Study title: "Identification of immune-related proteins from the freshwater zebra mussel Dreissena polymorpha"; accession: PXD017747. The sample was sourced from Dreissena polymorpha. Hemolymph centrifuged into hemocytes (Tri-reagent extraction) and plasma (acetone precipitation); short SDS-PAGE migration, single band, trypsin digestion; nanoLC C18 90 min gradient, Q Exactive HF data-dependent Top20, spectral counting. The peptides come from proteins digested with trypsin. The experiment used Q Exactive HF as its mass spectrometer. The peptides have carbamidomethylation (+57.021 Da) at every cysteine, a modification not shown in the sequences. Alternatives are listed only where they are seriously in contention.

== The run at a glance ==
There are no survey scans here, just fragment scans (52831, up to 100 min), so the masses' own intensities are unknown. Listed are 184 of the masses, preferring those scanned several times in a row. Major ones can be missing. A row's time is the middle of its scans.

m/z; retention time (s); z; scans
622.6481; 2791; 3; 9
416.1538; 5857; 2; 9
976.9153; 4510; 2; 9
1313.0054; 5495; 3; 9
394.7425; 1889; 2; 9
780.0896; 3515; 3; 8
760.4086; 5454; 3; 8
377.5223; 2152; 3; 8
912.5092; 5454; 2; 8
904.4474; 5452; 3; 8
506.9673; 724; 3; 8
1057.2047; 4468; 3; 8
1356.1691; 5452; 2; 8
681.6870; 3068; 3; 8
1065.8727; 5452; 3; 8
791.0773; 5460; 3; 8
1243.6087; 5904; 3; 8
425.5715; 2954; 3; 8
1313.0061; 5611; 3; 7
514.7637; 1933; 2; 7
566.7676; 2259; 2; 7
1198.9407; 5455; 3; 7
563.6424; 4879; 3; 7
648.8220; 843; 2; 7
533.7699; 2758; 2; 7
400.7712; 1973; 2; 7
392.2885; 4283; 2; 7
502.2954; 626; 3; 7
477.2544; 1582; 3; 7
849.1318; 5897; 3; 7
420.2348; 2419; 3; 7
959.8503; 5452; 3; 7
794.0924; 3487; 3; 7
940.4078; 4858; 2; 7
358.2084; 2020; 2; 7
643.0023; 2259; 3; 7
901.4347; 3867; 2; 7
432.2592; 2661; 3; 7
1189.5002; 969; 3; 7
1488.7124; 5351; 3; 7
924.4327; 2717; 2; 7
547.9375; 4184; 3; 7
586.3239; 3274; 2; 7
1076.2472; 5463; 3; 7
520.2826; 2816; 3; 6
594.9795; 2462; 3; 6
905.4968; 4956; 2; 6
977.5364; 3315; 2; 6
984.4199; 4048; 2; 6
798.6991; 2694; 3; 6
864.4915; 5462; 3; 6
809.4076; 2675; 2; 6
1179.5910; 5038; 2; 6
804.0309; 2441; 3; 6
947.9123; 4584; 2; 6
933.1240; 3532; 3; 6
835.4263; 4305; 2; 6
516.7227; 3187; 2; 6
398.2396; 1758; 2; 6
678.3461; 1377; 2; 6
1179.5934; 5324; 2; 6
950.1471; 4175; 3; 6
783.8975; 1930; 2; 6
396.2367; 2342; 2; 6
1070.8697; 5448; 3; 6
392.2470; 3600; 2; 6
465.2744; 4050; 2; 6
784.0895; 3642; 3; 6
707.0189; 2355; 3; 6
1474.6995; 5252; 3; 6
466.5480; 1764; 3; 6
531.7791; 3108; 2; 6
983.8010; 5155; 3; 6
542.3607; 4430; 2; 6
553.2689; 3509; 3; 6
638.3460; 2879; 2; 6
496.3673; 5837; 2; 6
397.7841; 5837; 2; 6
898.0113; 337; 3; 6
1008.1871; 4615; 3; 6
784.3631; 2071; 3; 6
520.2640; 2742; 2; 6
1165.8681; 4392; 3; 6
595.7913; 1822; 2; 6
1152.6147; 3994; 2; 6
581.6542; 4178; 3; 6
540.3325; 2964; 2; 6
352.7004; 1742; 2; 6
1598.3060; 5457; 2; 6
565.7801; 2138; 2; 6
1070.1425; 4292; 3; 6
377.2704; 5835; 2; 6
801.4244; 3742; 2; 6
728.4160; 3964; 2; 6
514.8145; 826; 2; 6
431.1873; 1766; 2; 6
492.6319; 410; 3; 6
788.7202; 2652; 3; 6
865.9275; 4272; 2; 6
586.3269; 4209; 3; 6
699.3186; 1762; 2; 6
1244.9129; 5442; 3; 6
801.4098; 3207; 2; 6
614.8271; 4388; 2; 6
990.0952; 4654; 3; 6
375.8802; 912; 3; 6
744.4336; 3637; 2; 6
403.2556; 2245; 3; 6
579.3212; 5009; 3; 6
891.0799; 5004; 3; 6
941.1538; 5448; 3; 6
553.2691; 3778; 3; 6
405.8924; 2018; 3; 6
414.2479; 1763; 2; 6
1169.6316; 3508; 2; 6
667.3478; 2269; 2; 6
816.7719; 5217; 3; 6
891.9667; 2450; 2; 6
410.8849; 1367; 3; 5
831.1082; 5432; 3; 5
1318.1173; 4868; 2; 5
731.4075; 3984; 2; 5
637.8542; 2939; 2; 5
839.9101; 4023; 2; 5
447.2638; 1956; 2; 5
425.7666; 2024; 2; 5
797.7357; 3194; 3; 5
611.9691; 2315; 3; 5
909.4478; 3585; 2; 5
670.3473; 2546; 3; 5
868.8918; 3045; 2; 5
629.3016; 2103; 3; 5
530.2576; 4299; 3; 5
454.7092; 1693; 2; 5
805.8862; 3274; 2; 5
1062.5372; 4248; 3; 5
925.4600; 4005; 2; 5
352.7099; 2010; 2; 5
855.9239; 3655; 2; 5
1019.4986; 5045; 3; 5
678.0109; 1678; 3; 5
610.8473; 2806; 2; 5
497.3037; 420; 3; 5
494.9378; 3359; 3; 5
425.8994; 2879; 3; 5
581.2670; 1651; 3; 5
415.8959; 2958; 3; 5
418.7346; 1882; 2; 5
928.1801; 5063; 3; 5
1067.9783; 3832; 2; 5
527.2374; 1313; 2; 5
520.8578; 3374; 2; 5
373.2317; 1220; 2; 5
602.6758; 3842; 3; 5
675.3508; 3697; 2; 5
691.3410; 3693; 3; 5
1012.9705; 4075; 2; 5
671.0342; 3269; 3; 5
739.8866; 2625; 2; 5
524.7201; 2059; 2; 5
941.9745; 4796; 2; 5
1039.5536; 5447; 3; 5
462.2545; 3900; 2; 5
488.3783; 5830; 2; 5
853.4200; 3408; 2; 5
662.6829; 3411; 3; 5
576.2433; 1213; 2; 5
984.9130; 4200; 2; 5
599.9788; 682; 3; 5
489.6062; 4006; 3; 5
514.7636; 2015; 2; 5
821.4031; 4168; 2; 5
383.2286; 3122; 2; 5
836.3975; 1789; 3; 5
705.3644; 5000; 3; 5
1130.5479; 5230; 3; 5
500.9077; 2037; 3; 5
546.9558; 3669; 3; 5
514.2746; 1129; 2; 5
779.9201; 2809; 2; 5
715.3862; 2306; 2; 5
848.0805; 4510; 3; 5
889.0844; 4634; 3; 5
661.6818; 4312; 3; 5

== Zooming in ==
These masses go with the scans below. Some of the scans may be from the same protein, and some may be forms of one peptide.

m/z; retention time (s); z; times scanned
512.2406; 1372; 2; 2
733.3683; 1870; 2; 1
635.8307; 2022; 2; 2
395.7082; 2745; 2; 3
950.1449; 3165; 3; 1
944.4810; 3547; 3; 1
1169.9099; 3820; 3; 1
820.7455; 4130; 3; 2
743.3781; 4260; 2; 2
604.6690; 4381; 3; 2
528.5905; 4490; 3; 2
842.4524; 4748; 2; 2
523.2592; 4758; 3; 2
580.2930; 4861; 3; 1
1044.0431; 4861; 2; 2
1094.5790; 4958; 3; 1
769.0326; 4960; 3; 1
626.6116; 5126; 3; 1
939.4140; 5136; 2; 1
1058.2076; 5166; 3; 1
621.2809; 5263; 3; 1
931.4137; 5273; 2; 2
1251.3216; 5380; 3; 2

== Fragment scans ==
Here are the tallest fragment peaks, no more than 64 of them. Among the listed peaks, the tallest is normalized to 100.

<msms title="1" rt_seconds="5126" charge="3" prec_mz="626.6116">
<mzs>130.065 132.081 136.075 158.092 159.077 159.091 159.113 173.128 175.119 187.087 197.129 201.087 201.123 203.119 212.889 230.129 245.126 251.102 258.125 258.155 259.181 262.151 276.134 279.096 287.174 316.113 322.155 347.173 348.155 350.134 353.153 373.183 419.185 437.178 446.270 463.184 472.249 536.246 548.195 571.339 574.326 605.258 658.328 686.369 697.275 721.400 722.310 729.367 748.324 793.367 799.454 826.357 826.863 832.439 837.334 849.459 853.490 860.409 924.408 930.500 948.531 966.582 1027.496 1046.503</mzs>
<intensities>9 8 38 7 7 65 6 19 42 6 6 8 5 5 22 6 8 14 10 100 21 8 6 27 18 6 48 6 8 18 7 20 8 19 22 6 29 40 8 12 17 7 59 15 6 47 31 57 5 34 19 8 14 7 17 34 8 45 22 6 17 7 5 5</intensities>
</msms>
Peptide matches:
  YDAEFAASVMAWVDM(+15.99)R: 99%
Peak identities:
- 175.119: y1
- 322.155: y2
- 437.178: y3
- 536.246: y4
- 793.367: y6
- 924.408: y7
- 279.096: b2
- 350.134: b3
- 697.275: b6
- 158.092: y1-NH3
- 258.155: y2-CH4SO
- 373.183: y3-CH4SO
- 472.249: y4-CH4SO
- 658.328: y5-CH4SO
- 353.153: y5-NH3^2
- 729.367: y6-CH4SO
- 860.409: y7-CH4SO
- 1046.503: y9-CH4SO
- 837.334: b8-H2O
- 251.102: a2
- 316.113: int DAE
- 348.155: int AEF
- 463.184: int DAEF
- 136.075: imm. Y
- 159.091: imm. W
Another precursor seems to contribute: DLKLTDIMVQFQALSR, charge 3, m/z 626.68; its peaks: y2 262.151, y4 446.270, b5 571.339, y5 574.326, b6 686.369, y6 721.400, b7 799.454, y7 849.459, b8 930.500

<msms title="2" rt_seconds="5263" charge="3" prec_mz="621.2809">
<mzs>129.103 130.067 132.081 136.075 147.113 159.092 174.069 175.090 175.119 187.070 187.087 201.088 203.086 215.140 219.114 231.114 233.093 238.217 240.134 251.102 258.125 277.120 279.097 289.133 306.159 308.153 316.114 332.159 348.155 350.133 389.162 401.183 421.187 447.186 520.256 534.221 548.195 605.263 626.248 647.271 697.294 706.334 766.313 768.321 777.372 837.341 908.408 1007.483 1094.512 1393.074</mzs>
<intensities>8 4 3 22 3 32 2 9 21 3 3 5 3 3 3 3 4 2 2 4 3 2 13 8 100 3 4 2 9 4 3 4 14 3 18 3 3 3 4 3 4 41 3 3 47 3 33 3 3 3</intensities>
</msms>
Relative to scan 1, the neutral mass is about 15.99 Da lighter. The peaks in common include scan 1's b2, b3 and y1. Moved by the same mass: scan 1's y2 to 306.159, y3 to 421.187, y4 to 520.256, y6 to 777.372, y7 to 908.408.
Peptide matches:
  YDAEFAASVMAWVDMR: 99%
Peak identities:
- 175.119: y1
- 306.159: y2
- 421.187: y3
- 520.256: y4
- 706.334: y5
- 777.372: y6
- 908.408: y7
- 1007.483: y8
- 1094.512: y9
- 279.097: b2
- 350.133: b3
- 626.248: b5
- 768.321: b7
- 289.133: y2-NH3
- 837.341: b8-H2O
- 251.102: a2
- 175.090: int MA-CO
- 187.070: int DA
- 201.088: int AE
- 203.086: int MA
- 219.114: int FA
- 231.114: int VM
- 258.125: int AW
- 277.120: int EF
- 316.114: int DAE
- 348.155: int AEF
- 389.162: int MAW
- 401.183: int WVD
- 136.075: imm. Y
- 159.092: imm. W

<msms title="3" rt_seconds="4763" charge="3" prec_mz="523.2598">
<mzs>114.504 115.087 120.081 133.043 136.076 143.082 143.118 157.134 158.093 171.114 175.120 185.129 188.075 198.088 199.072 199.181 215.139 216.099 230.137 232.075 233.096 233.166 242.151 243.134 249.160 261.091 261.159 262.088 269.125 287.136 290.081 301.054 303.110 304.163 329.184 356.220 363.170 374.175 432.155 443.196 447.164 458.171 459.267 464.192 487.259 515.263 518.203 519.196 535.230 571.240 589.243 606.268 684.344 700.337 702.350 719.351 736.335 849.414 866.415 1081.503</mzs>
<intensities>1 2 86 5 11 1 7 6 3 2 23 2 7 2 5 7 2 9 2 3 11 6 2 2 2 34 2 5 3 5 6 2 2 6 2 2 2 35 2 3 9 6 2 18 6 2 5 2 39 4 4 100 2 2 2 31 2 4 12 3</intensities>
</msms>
Peptide matches:
  MELISQFLAACER: 99%
Peak identities:
- 175.120: y1
- 304.163: y2
- 464.192: y3
- 535.230: y4
- 606.268: y5
- 719.351: y6
- 866.415: y7
- 1081.503: y9
- 261.091: b2
- 374.175: b3
- 487.259: b4
- 702.350: b6
- 849.414: b7
- 158.093: y1-NH3
- 287.136: y2-NH3
- 447.164: y3-NH3
- 518.203: y4-NH3
- 589.243: y5-NH3
- 684.344: b6-H2O
- 233.096: a2
- 459.267: a4
- 115.087: int AA-CO
- 143.082: int AA
- 157.134: int LA-CO
- 185.129: int LA
- 198.088: int SQ-H2O
- 215.139: int EL-CO
- 216.099: int SQ
- 232.075: int AC
- 233.166: int FL-CO
- 243.134: int EL
- 261.159: int FL
- 262.088: int CE-CO
- 290.081: int CE
- 303.110: int AAC
- 329.184: int ISQ
- 356.220: int ELI
- 363.170: int SQF
- 432.155: int AACE
- 120.081: imm. F
- 133.043: imm. C(cam)

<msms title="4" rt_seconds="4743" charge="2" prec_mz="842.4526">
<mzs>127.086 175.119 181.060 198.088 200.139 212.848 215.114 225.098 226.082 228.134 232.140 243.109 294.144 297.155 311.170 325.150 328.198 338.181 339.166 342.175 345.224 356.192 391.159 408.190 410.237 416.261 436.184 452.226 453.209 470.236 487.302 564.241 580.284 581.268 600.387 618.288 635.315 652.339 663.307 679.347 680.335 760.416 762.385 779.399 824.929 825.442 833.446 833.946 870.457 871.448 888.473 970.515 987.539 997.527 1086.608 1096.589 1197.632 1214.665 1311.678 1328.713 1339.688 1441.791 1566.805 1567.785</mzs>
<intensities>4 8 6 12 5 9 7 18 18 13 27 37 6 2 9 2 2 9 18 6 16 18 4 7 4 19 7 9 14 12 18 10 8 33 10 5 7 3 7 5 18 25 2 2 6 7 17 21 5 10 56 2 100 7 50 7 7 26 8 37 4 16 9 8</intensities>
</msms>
Peptide matches:
  QNLNQVVQCIAALGR: 99%
Peak identities:
- 175.119: y1
- 232.140: y2
- 345.224: y3
- 416.261: y4
- 487.302: y5
- 600.387: y6
- 760.416: y7
- 888.473: y8
- 987.539: y9
- 1086.608: y10
- 1214.665: y11
- 1328.713: y12
- 1441.791: y13
- 243.109: b2
- 356.192: b3
- 470.236: b4
- 1339.688: b12
- 871.448: y8-NH3
- 970.515: y9-NH3
- 1197.632: y11-NH3
- 1311.678: y12-NH3
- 225.098: b2-H2O
- 226.082: b2-NH3
- 338.181: b3-H2O
- 339.166: b3-NH3
- 452.226: b4-H2O
- 453.209: b4-NH3
- 580.284: b5-H2O
- 581.268: b5-NH3
- 679.347: b6-H2O
- 680.335: b6-NH3
- 779.399: b7-NH3
- 215.114: a2
- 328.198: a3
- 833.446: precursor-H2O^2
- 833.946: precursor-NH3^2
- 200.139: int NL-CO
- 228.134: int NL
- 342.175: int NLN

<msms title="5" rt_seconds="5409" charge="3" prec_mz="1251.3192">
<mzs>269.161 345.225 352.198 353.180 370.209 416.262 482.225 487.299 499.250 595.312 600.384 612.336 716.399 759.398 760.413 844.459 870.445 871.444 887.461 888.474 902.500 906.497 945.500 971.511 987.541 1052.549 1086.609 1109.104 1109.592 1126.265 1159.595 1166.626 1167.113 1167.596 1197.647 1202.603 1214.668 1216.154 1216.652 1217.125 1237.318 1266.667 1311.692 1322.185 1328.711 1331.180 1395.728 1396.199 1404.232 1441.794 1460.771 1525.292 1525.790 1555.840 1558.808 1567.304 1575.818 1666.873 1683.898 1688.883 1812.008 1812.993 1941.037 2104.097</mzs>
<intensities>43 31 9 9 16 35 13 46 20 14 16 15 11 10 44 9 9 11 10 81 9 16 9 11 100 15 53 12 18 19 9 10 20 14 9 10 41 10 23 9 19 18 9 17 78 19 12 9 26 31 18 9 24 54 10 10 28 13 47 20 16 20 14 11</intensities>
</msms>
Compared with scan 4, the neutral mass is about 2068.05 Da heavier. The peaks in common include that scan's y6, y7, y8, y9, y10, y11, y12 and y13.
Peptide matches:
  YGLPK(+43.01)TELFQTVDLYEKQNLNQVVQCIAALGR: 90%
Peak identities:
- 345.225: y3
- 416.262: y4
- 487.299: y5
- 600.384: y6
- 760.413: y7
- 888.474: y8
- 987.541: y9
- 1086.609: y10
- 1214.668: y11
- 1328.711: y12
- 1441.794: y13
- 1555.840: y14
- 1683.898: y15
- 906.497: y16^2
- 1941.037: y17
- 2104.097: y18
- 1052.549: y18^2
- 1109.104: y19^2
- 1216.154: y21^2
- 1266.667: y22^2
- 1404.232: y24^2
- 1460.771: y25^2
- 1525.292: y26^2
- 1575.818: y27^2
- 945.500: b8
- 871.444: y8-NH3
- 1197.647: y11-NH3
- 1311.692: y12-NH3
- 1666.873: y15-NH3
- 1322.185: y23-NH3^2
- 1395.728: y24-NH3^2
- 1567.304: y27-NH3^2
- 269.161: int PK(+43.01)
- 352.198: int PK(+43.01)T-H2O
- 370.209: int PK(+43.01)T
- 499.250: int PK(+43.01)TE
- 612.336: int PK(+43.01)TEL
- 1216.652: y21^2 13C
- 1525.790: y26^2 13C

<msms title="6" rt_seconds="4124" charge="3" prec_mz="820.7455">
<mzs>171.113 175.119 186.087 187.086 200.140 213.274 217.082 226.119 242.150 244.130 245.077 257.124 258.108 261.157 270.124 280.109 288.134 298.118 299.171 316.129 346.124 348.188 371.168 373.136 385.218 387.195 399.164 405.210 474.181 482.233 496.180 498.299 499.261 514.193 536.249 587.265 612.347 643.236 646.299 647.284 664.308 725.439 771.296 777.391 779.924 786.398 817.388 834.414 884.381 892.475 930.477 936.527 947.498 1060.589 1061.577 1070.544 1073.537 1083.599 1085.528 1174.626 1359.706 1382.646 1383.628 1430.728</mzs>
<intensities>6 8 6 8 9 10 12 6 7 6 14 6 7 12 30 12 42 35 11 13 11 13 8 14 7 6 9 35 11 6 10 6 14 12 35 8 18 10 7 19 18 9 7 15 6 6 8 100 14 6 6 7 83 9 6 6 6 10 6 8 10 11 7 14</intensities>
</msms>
Peptide matches:
  EWTDEQLKAGQNIIGLQMGSNK: 99%
Peak identities:
- 261.157: y2
- 348.188: y3
- 405.210: y4
- 536.249: y5
- 664.308: y6
- 777.391: y7
- 834.414: y8
- 947.498: y9
- 1060.589: y10
- 1174.626: y11
- 1359.706: y13
- 779.924: y15^2
- 316.129: b2
- 244.130: y2-NH3
- 387.195: y4-H2O
- 646.299: y6-H2O
- 647.284: y6-NH3
- 817.388: y8-NH3
- 930.477: y9-NH3
- 298.118: b2-H2O
- 399.164: b3-H2O
- 514.193: b4-H2O
- 643.236: b5-H2O
- 771.296: b6-H2O
- 884.381: b7-H2O
- 1382.646: b12-H2O
- 1383.628: b12-NH3
- 288.134: a2
- 171.113: int IG
- 186.087: int GQ
- 200.140: int KA
- 217.082: int TD
- 242.150: int QL
- 245.077: int DE
- 257.124: int AGQ
- 258.108: int EQ
- 299.171: int GLQ
- 346.124: int TDE
- 371.168: int AGQN
- 373.136: int DEQ
- 385.218: int KAGQ
- 474.181: int TDEQ

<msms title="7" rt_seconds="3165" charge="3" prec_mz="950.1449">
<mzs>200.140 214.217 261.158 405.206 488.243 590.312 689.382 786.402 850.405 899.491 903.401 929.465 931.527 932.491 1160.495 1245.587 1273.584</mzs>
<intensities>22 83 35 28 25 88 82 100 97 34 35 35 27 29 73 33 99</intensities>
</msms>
Peptide matches:
  QSREWTDEQLKAGQNIIGLQM(+15.99)GSNK as its M+1 isotope: 85%
  something else: 15%
Peak identities:
- 261.158: y2
- 405.206: y4
- 850.405: y8
- 903.401: b7
- 1160.495: b9
- 1273.584: b10
- 488.243: y5-CH4SO
- 899.491: y17-H2O^2
- 1245.587: a10
- 200.140: int KA

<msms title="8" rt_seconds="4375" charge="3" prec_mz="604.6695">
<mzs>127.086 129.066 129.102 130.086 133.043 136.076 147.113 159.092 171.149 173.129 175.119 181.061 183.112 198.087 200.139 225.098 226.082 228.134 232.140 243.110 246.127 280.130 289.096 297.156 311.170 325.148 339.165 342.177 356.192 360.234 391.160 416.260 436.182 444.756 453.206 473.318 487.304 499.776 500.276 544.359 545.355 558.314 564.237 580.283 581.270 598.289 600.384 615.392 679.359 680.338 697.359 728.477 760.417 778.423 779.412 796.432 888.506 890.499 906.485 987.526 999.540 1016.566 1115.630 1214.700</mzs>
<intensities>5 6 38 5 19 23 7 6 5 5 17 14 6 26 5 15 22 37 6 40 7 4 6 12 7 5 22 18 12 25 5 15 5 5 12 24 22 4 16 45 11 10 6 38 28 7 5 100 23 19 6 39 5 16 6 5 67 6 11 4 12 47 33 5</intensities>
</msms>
Against scan 4, the neutral mass is about 128.10 Da heavier. The peaks in common include scan 4's b2 and b3. Shifted by that mass: that scan's y2 to 360.234 (y3 here), y3 to 473.318 (y4 here), y4 to 544.359 (y5 here), y5 to 615.392 (y6 here), y6 to 728.477 (y7 here).
Peptide matches:
  QNLNQVVQCIAALGRK: 99%
Peak identities:
- 147.113: y1
- 360.234: y3
- 473.318: y4
- 544.359: y5
- 615.392: y6
- 728.477: y7
- 888.506: y8
- 444.756: y8^2
- 1016.566: y9
- 1115.630: y10
- 558.314: y10^2
- 1214.700: y11
- 243.110: b2
- 356.192: b3
- 598.289: b5
- 697.359: b6
- 796.432: b7
- 129.102: y1-H2O
- 130.086: y1-NH3
- 999.540: y9-NH3
- 500.276: y9-NH3^2
- 225.098: b2-H2O
- 226.082: b2-NH3
- 339.165: b3-NH3
- 453.206: b4-NH3
- 580.283: b5-H2O
- 581.270: b5-NH3
- 680.338: b6-NH3
- 778.423: b7-H2O
- 906.485: b8-H2O
- 200.139: int NL-CO
- 228.134: int NL
- 289.096: int QC
- 342.177: int NLN
- 133.043: imm. C(cam)

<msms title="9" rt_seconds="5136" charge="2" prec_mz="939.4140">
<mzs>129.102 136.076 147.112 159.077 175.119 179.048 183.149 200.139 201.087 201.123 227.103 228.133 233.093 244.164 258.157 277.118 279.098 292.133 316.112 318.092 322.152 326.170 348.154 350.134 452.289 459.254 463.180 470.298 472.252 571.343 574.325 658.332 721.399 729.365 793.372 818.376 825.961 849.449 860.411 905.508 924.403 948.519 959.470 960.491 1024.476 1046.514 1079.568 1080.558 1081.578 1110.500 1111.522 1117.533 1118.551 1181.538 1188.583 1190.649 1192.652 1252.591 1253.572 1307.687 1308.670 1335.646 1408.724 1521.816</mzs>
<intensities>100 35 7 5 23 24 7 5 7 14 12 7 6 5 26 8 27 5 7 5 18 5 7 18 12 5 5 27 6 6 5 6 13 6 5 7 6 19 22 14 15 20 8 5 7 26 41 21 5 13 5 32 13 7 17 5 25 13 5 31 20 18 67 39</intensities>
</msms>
The same neutral mass as scan 1, at another charge and at about the same time. The peaks in common include scan 1's b2, b3, y1, y2, y6 and y7.
Peptide matches:
  YDAEFAASVMAWVDM(+15.99)R: 99%
Peak identities:
- 175.119: y1
- 322.152: y2
- 793.372: y6
- 924.403: y7
- 1110.500: y9
- 1181.538: y10
- 1252.591: y11
- 279.098: b2
- 350.134: b3
- 258.157: y2-CH4SO
- 472.252: y4-CH4SO
- 658.332: y5-CH4SO
- 729.365: y6-CH4SO
- 860.411: y7-CH4SO
- 959.470: y8-CH4SO
- 1188.583: y11-CH4SO
- 1335.646: y12-CH4SO
- 136.076: imm. Y
Another precursor seems to contribute: DLKLTDIMVQFQALSR, charge 2, m/z 939.51; its peaks: b4 470.298, b5 571.343, y6 721.399, y8 948.519, y9 1079.568, y10 1192.652, y12 1408.724, y13 1521.816

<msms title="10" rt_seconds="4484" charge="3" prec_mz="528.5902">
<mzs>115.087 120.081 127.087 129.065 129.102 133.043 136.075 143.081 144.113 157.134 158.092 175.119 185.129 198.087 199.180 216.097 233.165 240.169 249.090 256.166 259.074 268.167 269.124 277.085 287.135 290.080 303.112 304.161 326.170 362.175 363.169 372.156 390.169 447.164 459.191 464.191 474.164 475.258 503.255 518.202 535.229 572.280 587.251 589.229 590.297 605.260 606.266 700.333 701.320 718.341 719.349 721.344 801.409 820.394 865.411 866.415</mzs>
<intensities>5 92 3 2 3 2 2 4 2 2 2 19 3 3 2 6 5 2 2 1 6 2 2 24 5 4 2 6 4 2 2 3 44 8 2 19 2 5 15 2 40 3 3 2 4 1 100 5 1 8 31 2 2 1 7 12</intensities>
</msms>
Against scan 3, the neutral mass is about 15.99 Da heavier. Shared peaks include scan 3's y1, y2, y3, y4, y5, y6 and y7. Moved by the same mass: that scan's b2 to 277.085, b3 to 390.169, b4 to 503.255, b6 to 718.341, b7 to 865.411.
Peptide matches:
  M(+15.99)ELISQFLAACER: 99%
Peak identities:
- 175.119: y1
- 304.161: y2
- 464.191: y3
- 535.229: y4
- 606.266: y5
- 719.349: y6
- 866.415: y7
- 277.085: b2
- 390.169: b3
- 503.255: b4
- 718.341: b6
- 865.411: b7
- 158.092: y1-NH3
- 287.135: y2-NH3
- 447.164: y3-NH3
- 518.202: y4-NH3
- 259.074: b2-H2O
- 326.170: b3-CH4SO
- 372.156: b3-H2O
- 700.333: b6-H2O
- 701.320: b6-NH3
- 801.409: b7-CH4SO
- 249.090: a2
- 362.175: a3
- 475.258: a4
- 115.087: int AA-CO
- 143.081: int AA
- 157.134: int LA-CO
- 185.129: int LA
- 198.087: int SQ-H2O
- 216.097: int SQ
- 256.166: int LAA
- 290.080: int CE
- 303.112: int AAC
- 120.081: imm. F
- 133.043: imm. C(cam)

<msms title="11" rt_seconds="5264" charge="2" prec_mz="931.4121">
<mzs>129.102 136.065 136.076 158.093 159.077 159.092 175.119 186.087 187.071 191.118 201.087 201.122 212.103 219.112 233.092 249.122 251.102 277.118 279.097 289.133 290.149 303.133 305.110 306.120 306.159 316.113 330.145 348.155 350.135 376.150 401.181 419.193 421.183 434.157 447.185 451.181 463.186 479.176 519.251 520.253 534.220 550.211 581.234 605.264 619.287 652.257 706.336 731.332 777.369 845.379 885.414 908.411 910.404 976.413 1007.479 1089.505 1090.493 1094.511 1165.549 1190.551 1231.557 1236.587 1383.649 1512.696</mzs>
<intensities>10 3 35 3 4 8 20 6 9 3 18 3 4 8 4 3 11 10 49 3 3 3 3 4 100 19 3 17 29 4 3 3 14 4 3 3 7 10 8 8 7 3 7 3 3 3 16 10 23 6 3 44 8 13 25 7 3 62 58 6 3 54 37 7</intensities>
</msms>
The same neutral mass as scan 2, at another charge and at about the same time. The peaks in common include that scan's y2, y3, y4, y5, y6, y7, y8 and y9.
Peptide matches:
  YDAEFAASVMAWVDMR: 99%
Peak identities:
- 175.119: y1
- 306.159: y2
- 421.183: y3
- 520.253: y4
- 706.336: y5
- 777.369: y6
- 908.411: y7
- 1007.479: y8
- 1094.511: y9
- 1165.549: y10
- 1236.587: y11
- 1383.649: y12
- 1512.696: y13
- 279.097: b2
- 350.135: b3
- 479.176: b4
- 158.093: y1-NH3
- 289.133: y2-NH3
- 251.102: a2
- 451.181: a4
- 159.077: int AS
- 187.071: int DA
- 191.118: int FA-CO
- 201.087: int AE
- 219.112: int FA
- 249.122: int EF-CO
- 277.118: int EF
- 290.149: int FAA
- 316.113: int DAE
- 330.145: int AEF-H2O
- 348.155: int AEF
- 401.181: int WVD
- 419.193: int AEFA
- 136.076: imm. Y
- 159.092: imm. W

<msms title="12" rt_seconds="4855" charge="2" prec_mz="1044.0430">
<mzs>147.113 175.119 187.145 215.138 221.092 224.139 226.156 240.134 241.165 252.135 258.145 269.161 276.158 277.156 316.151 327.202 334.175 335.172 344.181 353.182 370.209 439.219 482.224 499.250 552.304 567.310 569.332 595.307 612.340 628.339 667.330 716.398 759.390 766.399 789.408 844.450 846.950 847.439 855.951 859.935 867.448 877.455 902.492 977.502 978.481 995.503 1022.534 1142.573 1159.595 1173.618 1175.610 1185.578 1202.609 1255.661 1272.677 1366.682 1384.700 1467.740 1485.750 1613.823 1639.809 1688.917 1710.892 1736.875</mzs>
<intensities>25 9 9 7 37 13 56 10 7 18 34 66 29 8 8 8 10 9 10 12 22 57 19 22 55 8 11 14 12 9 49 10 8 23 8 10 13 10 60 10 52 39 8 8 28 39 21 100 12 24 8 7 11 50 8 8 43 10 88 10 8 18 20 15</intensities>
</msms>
Peptide matches:
  YGLPK(+43.01)TELFQTVDLYEK: 90%
Peak identities:
- 147.113: y1
- 276.158: y2
- 439.219: y3
- 552.304: y4
- 667.330: y5
- 766.399: y6
- 867.448: y7
- 995.503: y8
- 1142.573: y9
- 1255.661: y10
- 1384.700: y11
- 1485.750: y12
- 877.455: y14^2
- 221.092: b2
- 334.175: b3
- 258.145: y2-H2O
- 977.502: y8-H2O
- 978.481: y8-NH3
- 1366.682: y11-H2O
- 1467.740: y12-H2O
- 1639.809: y13-NH3
- 1736.875: y14-NH3
- 759.390: b13-H2O^2
- 241.165: int PK(+43.01)-CO
- 269.161: int PK(+43.01)
- 277.156: int LY
- 316.151: int TVD
- 344.181: int TEL
- 370.209: int PK(+43.01)T
- 499.250: int PK(+43.01)TE

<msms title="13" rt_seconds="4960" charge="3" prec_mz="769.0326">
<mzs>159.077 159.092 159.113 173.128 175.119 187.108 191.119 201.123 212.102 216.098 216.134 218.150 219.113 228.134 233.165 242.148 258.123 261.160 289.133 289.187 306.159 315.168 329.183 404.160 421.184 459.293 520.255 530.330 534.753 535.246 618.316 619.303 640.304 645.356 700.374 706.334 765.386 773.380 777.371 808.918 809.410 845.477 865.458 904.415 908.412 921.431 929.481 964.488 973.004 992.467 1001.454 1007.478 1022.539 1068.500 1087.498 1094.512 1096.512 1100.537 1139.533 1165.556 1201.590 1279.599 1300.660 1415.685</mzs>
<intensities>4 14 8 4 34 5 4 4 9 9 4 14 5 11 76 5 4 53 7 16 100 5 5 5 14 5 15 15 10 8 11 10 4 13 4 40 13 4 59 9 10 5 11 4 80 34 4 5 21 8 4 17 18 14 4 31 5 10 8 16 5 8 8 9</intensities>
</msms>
Peptide matches:
  INSKYDAEFAASVMAWVDMR as its M+1 isotope: 99%
Peak identities:
- 175.119: y1
- 306.159: y2
- 421.184: y3
- 520.255: y4
- 706.334: y5
- 777.371: y6
- 908.412: y7
- 1007.478: y8
- 1094.512: y9
- 1165.556: y10
- 228.134: b2
- 315.168: b3
- 921.431: b8
- 1068.500: b9
- 534.753: b9^2
- 1139.533: b10
- 289.133: y2-NH3
- 404.160: y3-NH3
- 1279.599: b12-H2O
- 640.304: b12-H2O^2
- 159.077: int AS
- 159.113: int SV-CO
- 187.108: int SV
- 191.119: int FA-CO
- 216.134: int SK
- 219.113: int FA
- 258.123: int AW
- 329.183: int AASV
- 159.092: imm. W

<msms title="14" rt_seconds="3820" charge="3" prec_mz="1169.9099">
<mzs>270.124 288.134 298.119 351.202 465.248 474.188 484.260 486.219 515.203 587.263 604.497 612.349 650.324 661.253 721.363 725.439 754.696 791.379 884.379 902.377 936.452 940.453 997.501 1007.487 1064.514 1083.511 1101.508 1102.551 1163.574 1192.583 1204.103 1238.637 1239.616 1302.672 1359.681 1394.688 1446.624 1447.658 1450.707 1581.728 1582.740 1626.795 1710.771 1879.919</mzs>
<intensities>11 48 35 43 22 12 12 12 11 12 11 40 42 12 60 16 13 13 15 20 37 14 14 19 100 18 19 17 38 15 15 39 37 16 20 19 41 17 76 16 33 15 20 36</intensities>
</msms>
Peptide matches:
  EWTDEQLKAGQNIIGLQMGSNKGASQAGQNFGK as its M+2 isotope: 90%
Peak identities:
- 351.202: y3
- 465.248: y4
- 650.324: y6
- 721.363: y7
- 936.452: y9
- 1007.487: y10
- 1064.514: y11
- 1450.707: y15
- 1581.728: y16
- 791.379: y16^2
- 1879.919: y19
- 940.453: y19^2
- 1238.637: y25^2
- 1302.672: y26^2
- 661.253: b5
- 902.377: b7
- 1101.508: b9
- 1626.795: b14
- 298.119: b2-H2O
- 884.379: b7-H2O
- 1083.511: b9-H2O
- 288.134: a2
- 1163.574: precursor-NH3^3
- 486.219: int DEQL
- 1582.740: y16 13C

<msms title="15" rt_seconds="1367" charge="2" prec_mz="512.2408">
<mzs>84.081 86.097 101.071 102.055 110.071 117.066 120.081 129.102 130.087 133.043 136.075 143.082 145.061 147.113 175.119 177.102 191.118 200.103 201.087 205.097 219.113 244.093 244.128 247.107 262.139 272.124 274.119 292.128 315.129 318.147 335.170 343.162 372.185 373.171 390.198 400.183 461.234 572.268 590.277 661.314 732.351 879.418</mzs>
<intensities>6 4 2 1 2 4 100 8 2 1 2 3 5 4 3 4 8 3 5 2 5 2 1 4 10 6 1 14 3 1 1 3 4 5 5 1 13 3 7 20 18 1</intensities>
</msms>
Peptide matches:
  SGFAAEAQDK: 99%
Peak identities:
- 147.113: y1
- 262.139: y2
- 390.198: y3
- 461.234: y4
- 590.277: y5
- 661.314: y6
- 732.351: y7
- 879.418: y8
- 145.061: b2
- 292.128: b3
- 129.102: y1-H2O
- 130.087: y1-NH3
- 244.128: y2-H2O
- 372.185: y3-H2O
- 373.171: y3-NH3
- 572.268: y5-H2O
- 274.119: b3-H2O
- 117.066: a2
- 143.082: int AA
- 177.102: int GF-CO
- 191.118: int FA-CO
- 200.103: int AQ
- 201.087: int AE
- 205.097: int GF
- 219.113: int FA
- 244.093: int QD
- 272.124: int AAE
- 315.129: int AQD
- 343.162: int AAEA
- 400.183: int AEAQ
- 84.081: imm. K-NH3
- 101.071: imm. Q
- 102.055: imm. E
- 120.081: imm. F

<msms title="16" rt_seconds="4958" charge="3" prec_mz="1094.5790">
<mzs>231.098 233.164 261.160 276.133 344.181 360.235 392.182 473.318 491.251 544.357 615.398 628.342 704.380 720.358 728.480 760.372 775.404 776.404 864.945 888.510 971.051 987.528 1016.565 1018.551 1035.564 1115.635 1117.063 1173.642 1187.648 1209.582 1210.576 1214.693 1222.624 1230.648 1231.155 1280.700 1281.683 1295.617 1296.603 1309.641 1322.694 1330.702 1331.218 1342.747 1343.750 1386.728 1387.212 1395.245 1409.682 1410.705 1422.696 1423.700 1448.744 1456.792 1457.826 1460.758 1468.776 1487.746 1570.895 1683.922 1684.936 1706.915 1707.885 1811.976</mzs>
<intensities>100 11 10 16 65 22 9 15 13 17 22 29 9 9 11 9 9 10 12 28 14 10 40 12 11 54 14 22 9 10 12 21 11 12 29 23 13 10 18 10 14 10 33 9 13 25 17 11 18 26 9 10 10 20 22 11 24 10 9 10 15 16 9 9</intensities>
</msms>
Peptide matches:
  TELFQTVDLYEKQ(+0.98)NLNQVVQCIAALGRK as its M+2 isotope: 40%
  TELFQTVDLYEKQN(+0.98)LNQVVQCIAALGRK as its M+2 isotope: 35%
  TELFQTVDLYEKQNLN(+0.98)QVVQCIAALGRK as its M+2 isotope: 10%
  something else: 15%
Peak identities, assuming the first:
- 360.235: y3
- 473.318: y4
- 544.357: y5
- 615.398: y6
- 728.480: y7
- 888.510: y8
- 1016.565: y9
- 1115.635: y10
- 1214.693: y11
- 1342.747: y12
- 1456.792: y13
- 1683.922: y15
- 971.051: y17^2
- 1035.564: y18^2
- 1173.642: y20^2
- 1231.155: y21^2
- 1280.700: y22^2
- 1331.218: y23^2
- 1395.245: y24^2
- 1468.776: y25^2
- 231.098: b2
- 344.181: b3
- 491.251: b4
- 720.358: b6
- 1210.576: b10
- 1460.758: b25^2
- 1222.624: y21-NH3^2
- 1322.694: y23-NH3^2
- 1386.728: y24-NH3^2
- 233.164: int LF-CO
- 261.160: int LF
- 276.133: int FQ
- 392.182: int DLY
- 1343.750: y12 13C
- 1684.936: y15 13C

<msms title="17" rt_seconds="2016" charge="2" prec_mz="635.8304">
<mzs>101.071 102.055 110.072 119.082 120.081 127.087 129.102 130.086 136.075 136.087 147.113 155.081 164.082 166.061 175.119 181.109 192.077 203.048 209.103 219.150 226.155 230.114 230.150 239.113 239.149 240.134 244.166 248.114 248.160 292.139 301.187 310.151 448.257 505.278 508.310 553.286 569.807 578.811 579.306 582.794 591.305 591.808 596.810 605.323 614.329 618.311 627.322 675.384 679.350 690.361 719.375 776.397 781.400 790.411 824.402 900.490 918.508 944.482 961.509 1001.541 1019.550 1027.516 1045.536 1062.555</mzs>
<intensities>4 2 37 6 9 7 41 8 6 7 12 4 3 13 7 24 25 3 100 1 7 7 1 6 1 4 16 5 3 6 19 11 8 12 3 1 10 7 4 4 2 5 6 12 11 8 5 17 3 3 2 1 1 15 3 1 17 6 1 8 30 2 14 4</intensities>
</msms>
Peptide matches:
  AHTK(+43.01)DGLGFGPK: 90%
Peak identities:
- 147.113: y1
- 244.166: y2
- 301.187: y3
- 448.257: y4
- 505.278: y5
- 675.384: y7
- 790.411: y8
- 961.509: y9
- 1062.555: y10
- 209.103: b2
- 310.151: b3
- 129.102: y1-H2O
- 130.086: y1-NH3
- 226.155: y2-H2O
- 944.482: y9-NH3
- 1045.536: y10-NH3
- 591.305: y11-H2O^2
- 292.139: b3-H2O
- 181.109: a2
- 627.322: precursor-NH3^2
- 127.087: int GP-CO
- 155.081: int GP
- 239.113: int HT
- 110.072: imm. H
- 120.081: imm. F

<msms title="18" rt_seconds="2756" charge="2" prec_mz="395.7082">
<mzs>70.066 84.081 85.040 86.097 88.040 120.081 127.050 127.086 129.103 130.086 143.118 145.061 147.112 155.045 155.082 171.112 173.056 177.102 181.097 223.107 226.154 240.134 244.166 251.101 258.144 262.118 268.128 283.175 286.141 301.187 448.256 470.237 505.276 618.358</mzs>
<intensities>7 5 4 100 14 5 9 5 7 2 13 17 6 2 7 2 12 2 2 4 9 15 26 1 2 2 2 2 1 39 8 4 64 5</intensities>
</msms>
Against scan 17, the neutral mass is about 480.24 Da lighter. The peaks in common include scan 17's y1, y2, y3, y4 and y5.
Peptide matches:
  DGLGFGPK: 99%
Peak identities:
- 147.112: y1
- 244.166: y2
- 301.187: y3
- 448.256: y4
- 505.276: y5
- 618.358: y6
- 173.056: b2
- 286.141: b3
- 129.103: y1-H2O
- 130.086: y1-NH3
- 226.154: y2-H2O
- 283.175: y3-H2O
- 155.045: b2-H2O
- 268.128: b3-H2O
- 88.040: a1
- 145.061: a2
- 258.144: a3
- 127.086: int GP-CO
- 143.118: int GL-CO
- 155.082: int GP
- 171.112: int GL
- 262.118: int GFG
- 70.066: imm. P
- 84.081: imm. K-NH3
- 86.097: imm. L/I
- 120.081: imm. F

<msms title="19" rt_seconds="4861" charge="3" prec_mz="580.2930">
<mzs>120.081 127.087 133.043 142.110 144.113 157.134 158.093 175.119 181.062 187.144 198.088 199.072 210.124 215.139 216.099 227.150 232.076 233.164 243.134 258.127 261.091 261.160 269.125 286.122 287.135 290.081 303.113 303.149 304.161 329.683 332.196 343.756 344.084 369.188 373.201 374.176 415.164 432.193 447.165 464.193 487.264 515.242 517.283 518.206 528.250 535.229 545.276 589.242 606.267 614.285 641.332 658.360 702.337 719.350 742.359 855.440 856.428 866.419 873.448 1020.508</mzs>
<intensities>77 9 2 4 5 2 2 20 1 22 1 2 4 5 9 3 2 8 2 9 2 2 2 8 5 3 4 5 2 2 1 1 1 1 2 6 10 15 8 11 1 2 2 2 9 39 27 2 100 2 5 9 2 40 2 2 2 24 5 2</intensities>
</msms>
Against scan 3, this peptide measures about 171.10 Da heavier. Shared peaks include scan 3's y1, y2, y3, y4, y5, y6 and y7. Shifted by that mass: that scan's b2 to 432.193 (b3 here), b3 to 545.276 (b4 here), b4 to 658.360 (b5 here), b6 to 873.448 (b7 here).
Peptide matches:
  (+43.01)-KMELISQFLAACER: 75%
  K(+43.01)MELISQFLAACER: 15%
The doubt is over which residue is modified.
Peak identities, assuming the first:
- 175.119: y1
- 304.161: y2
- 464.193: y3
- 535.229: y4
- 606.267: y5
- 719.350: y6
- 866.419: y7
- 303.149: b2
- 432.193: b3
- 545.276: b4
- 658.360: b5
- 329.683: b5^2
- 373.201: b6^2
- 873.448: b7
- 158.093: y1-NH3
- 287.135: y2-NH3
- 447.165: y3-NH3
- 518.206: y4-NH3
- 589.242: y5-NH3
- 286.122: b2-NH3
- 415.164: b3-NH3
- 528.250: b4-NH3
- 641.332: b5-NH3
- 855.440: b7-H2O
- 856.428: b7-NH3
- 144.113: a1
- 517.283: a4
- 198.088: int SQ-H2O
- 215.139: int EL-CO
- 216.099: int SQ
- 232.076: int AC
- 233.164: int FL-CO
- 243.134: int EL
- 261.091: int ME
- 261.160: int FL
- 290.081: int CE
- 303.113: int AAC
- 332.196: int FLA
- 374.176: int MEL
- 120.081: imm. F
- 133.043: imm. C(cam)

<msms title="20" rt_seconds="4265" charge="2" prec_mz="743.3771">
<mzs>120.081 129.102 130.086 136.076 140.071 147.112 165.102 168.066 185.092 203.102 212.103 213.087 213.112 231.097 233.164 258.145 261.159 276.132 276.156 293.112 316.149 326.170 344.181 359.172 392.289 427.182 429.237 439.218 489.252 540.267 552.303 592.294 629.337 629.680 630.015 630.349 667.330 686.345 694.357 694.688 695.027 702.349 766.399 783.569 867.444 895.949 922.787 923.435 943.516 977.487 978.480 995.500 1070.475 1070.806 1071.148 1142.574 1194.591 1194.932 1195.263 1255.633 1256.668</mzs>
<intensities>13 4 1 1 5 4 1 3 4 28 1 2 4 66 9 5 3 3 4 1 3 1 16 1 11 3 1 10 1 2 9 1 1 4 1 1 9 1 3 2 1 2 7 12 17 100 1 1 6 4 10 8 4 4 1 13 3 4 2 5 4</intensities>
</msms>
Relative to scan 12, the neutral mass is about 601.33 Da lighter. Shared peaks include that scan's y2, y3, y4, y5, y6, y7, y8 and y9.
Peptide matches:
  TELFQTVDLYEK: 99%
Peak identities:
- 147.112: y1
- 276.156: y2
- 439.218: y3
- 552.303: y4
- 667.330: y5
- 766.399: y6
- 867.444: y7
- 995.500: y8
- 1142.574: y9
- 231.097: b2
- 344.181: b3
- 129.102: y1-H2O
- 130.086: y1-NH3
- 258.145: y2-H2O
- 977.487: y8-H2O
- 978.480: y8-NH3
- 489.252: y8-H2O^2
- 213.087: b2-H2O
- 326.170: b3-H2O
- 702.349: b6-H2O
- 203.102: a2
- 233.164: int LF-CO
- 261.159: int LF
- 276.132: int FQ
- 293.112: int YE
- 316.149: int TVD
- 429.237: int TVDL
- 120.081: imm. F
- 136.076: imm. Y

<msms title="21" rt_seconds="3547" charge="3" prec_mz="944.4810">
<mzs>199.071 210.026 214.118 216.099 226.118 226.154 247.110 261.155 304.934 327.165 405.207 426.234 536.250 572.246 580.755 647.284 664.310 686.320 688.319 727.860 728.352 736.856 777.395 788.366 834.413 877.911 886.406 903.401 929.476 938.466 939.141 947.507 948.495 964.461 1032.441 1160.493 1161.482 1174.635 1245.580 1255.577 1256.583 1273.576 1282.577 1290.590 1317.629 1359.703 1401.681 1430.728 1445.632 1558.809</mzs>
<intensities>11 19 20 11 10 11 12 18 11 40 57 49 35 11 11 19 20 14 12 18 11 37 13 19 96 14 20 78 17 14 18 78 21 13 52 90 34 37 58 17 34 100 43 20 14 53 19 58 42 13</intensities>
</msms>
Relative to scan 6, this peptide measures about 371.21 Da heavier. Shared peaks include scan 6's y4, y5, y6, y7, y8, y9, y11 and y13.
Peptide matches:
  QSREWTDEQLKAGQNIIGLQMGSNK: 90%
Peak identities:
- 261.155: y2
- 405.207: y4
- 536.250: y5
- 664.310: y6
- 777.395: y7
- 834.413: y8
- 947.507: y9
- 1174.635: y11
- 1359.703: y13
- 1430.728: y14
- 1558.809: y15
- 216.099: b2
- 788.366: b6
- 903.401: b7
- 1032.441: b8
- 1160.493: b9
- 580.755: b9^2
- 1273.576: b10
- 1401.681: b11
- 736.856: b12^2
- 886.406: b15^2
- 647.284: y6-NH3
- 929.476: y9-H2O
- 199.071: b2-NH3
- 572.246: b9-NH3^2
- 1255.577: b10-H2O
- 727.860: b12-H2O^2
- 728.352: b12-NH3^2
- 877.911: b15-NH3^2
- 1245.580: a10
- 938.466: precursor-H2O^3

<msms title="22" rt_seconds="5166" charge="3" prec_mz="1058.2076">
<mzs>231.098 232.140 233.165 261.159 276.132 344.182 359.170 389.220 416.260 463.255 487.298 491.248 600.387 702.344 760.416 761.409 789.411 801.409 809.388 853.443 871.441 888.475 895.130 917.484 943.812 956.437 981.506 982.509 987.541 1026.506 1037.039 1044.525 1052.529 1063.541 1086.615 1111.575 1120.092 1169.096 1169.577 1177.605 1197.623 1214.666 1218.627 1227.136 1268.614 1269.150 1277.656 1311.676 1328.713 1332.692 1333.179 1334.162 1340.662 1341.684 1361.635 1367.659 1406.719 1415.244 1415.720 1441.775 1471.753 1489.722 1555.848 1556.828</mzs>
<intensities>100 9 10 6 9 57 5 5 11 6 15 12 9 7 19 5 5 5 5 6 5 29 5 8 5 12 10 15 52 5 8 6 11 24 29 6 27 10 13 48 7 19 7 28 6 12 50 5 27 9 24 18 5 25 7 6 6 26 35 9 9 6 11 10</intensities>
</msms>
Against scan 4, the neutral mass is about 1488.71 Da heavier. The peaks in common include that scan's y6, y7, y8, y9, y10, y11, y12 and y13.
Peptide matches:
  TELFQTVDLYEKQNLNQVVQCIAALGR with a sodium ion in place of a proton (+21.982 Da) (unlocalised): 90%
Peak identities:
- 232.140: y2
- 416.260: y4
- 487.298: y5
- 600.387: y6
- 760.416: y7
- 888.475: y8
- 987.541: y9
- 1086.615: y10
- 1214.666: y11
- 1328.713: y12
- 1441.775: y13
- 1555.848: y14
- 1063.541: y18^2
- 1120.092: y19^2
- 1177.605: y20^2
- 1227.136: y21^2
- 1277.656: y22^2
- 1341.684: y23^2
- 1415.244: y24^2
- 943.812: y24^3
- 1471.753: y25^2
- 981.506: y25^3
- 231.098: b2
- 344.182: b3
- 491.248: b4
- 1361.635: b11
- 1489.722: b12
- 809.388: b13^2
- 871.441: y8-NH3
- 1197.623: y11-NH3
- 1311.676: y12-NH3
- 1111.575: y19-NH3^2
- 1169.096: y20-NH3^2
- 1218.627: y21-NH3^2
- 1269.150: y22-NH3^2
- 1332.692: y23-H2O^2
- 1333.179: y23-NH3^2
- 1406.719: y24-NH3^2
- 702.344: b6-H2O
- 801.409: b7-H2O
- 463.255: a4
- 1052.529: precursor-NH3^3
- 233.165: int LF-CO
- 261.159: int LF
- 276.132: int FQ
- 389.220: int LFQ

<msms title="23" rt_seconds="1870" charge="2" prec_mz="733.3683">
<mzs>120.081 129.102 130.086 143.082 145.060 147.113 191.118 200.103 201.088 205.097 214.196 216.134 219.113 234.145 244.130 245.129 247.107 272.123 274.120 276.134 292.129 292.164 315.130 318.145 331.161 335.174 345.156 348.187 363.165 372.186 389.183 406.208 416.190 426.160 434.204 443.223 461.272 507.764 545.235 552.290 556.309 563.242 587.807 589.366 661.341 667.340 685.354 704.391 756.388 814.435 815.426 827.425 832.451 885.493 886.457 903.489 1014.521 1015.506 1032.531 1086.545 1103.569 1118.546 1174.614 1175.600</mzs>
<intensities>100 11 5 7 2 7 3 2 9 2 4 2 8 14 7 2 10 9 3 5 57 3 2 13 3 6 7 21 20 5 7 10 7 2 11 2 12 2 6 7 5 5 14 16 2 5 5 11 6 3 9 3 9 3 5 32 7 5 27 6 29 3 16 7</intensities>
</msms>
Against scan 15, the neutral mass is about 442.25 Da heavier. Recurring here: that scan's b2, b3 and y1. Moved by the same mass: scan 15's y2 to 704.391 (y6 here), y3 to 832.451 (y7 here), y4 to 903.489 (y8 here), y5 to 1032.531 (y9 here), y6 to 1103.569 (y10 here).
Peptide matches:
  SGFAAEAQDKINSK: 99%
Peak identities:
- 147.113: y1
- 234.145: y2
- 348.187: y3
- 461.272: y4
- 589.366: y5
- 704.391: y6
- 832.451: y7
- 903.489: y8
- 1032.531: y9
- 1103.569: y10
- 552.290: y10^2
- 1174.614: y11
- 587.807: y11^2
- 661.341: y12^2
- 145.060: b2
- 292.129: b3
- 363.165: b4
- 434.204: b5
- 563.242: b6
- 1118.546: b11
- 129.102: y1-H2O
- 130.086: y1-NH3
- 216.134: y2-H2O
- 331.161: y3-NH3
- 814.435: y7-H2O
- 815.426: y7-NH3
- 886.457: y8-NH3
- 1014.521: y9-H2O
- 1015.506: y9-NH3
- 507.764: y9-H2O^2
- 1086.545: y10-NH3
- 274.120: b3-H2O
- 345.156: b4-H2O
- 416.190: b5-H2O
- 545.235: b6-H2O
- 335.174: a4
- 406.208: a5
- 143.082: int AA
- 191.118: int FA-CO
- 200.103: int AQ
- 201.088: int AE
- 205.097: int GF
- 219.113: int FA
- 244.130: int DK
- 272.123: int AAE
- 276.134: int GFA
- 315.130: int AQD
- 372.186: int QDK
- 443.223: int AQDK
- 120.081: imm. F

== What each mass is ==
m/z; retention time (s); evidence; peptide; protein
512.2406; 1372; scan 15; SGFAAEAQDK; Transgelin (A0A9D4CG07)
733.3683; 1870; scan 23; SGFAAEAQDKINSK; Transgelin (A0A9D4CG07)
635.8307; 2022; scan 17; AHTK(+43.01)DGLGFGPK; Transgelin (A0A9D4CG07)
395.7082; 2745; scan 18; DGLGFGPK; Transgelin (A0A9D4CG07)
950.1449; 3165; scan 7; QSREWTDEQLKAGQNIIGLQM(+15.99)GSNK as its M+1 isotope; Transgelin (A0A9D4CG07)
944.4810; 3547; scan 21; QSREWTDEQLKAGQNIIGLQMGSNK; Transgelin (A0A9D4CG07)
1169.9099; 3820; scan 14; EWTDEQLKAGQNIIGLQMGSNKGASQAGQNFGK as its M+2 isotope; Transgelin (A0A9D4CG07)
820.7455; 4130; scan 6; EWTDEQLKAGQNIIGLQMGSNK; Transgelin (A0A9D4CG07)
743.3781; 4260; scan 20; TELFQTVDLYEK; Transgelin (A0A9D4CG07)
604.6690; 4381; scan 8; QNLNQVVQCIAALGRK; Transgelin (A0A9D4CG07)
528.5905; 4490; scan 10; M(+15.99)ELISQFLAACER; Transgelin (A0A9D4CG07)
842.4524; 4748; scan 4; QNLNQVVQCIAALGR; Transgelin (A0A9D4CG07)
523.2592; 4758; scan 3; MELISQFLAACER; Transgelin (A0A9D4CG07)
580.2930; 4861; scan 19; (+43.01)-KMELISQFLAACER (site uncertain); Transgelin (A0A9D4CG07)
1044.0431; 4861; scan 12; YGLPK(+43.01)TELFQTVDLYEK; Transgelin (A0A9D4CG07)
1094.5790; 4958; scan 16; TELFQTVDLYEKQ(+0.98)NLNQVVQCIAALGRK as its M+2 isotope (uncertain); Transgelin (A0A9D4CG07)
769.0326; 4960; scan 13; INSKYDAEFAASVMAWVDMR as its M+1 isotope; Transgelin (A0A9D4CG07)
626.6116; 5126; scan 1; YDAEFAASVMAWVDM(+15.99)R; Transgelin (A0A9D4CG07)
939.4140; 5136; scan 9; YDAEFAASVMAWVDM(+15.99)R; Transgelin (A0A9D4CG07)
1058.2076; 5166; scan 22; TELFQTVDLYEKQNLNQVVQCIAALGR with a sodium ion in place of a proton (+21.982 Da); the site is not settled; Transgelin (A0A9D4CG07)
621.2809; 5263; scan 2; YDAEFAASVMAWVDMR; Transgelin (A0A9D4CG07)
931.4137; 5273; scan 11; YDAEFAASVMAWVDMR; Transgelin (A0A9D4CG07)
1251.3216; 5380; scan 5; YGLPK(+43.01)TELFQTVDLYEKQNLNQVVQCIAALGR; Transgelin (A0A9D4CG07)

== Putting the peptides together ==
- Scans 1, 2, 3, 4, 5, 6, 7, 8, 9, 10, 11, 12, 13, 14, 15, 16, 17, 18, 19, 20, 21, 22 and 23: 18 peptides of Transgelin (DPMN_050046, A0A9D4CG07). These scans cover residues 8-37, 88-146 and 151-186 of its 192 residues.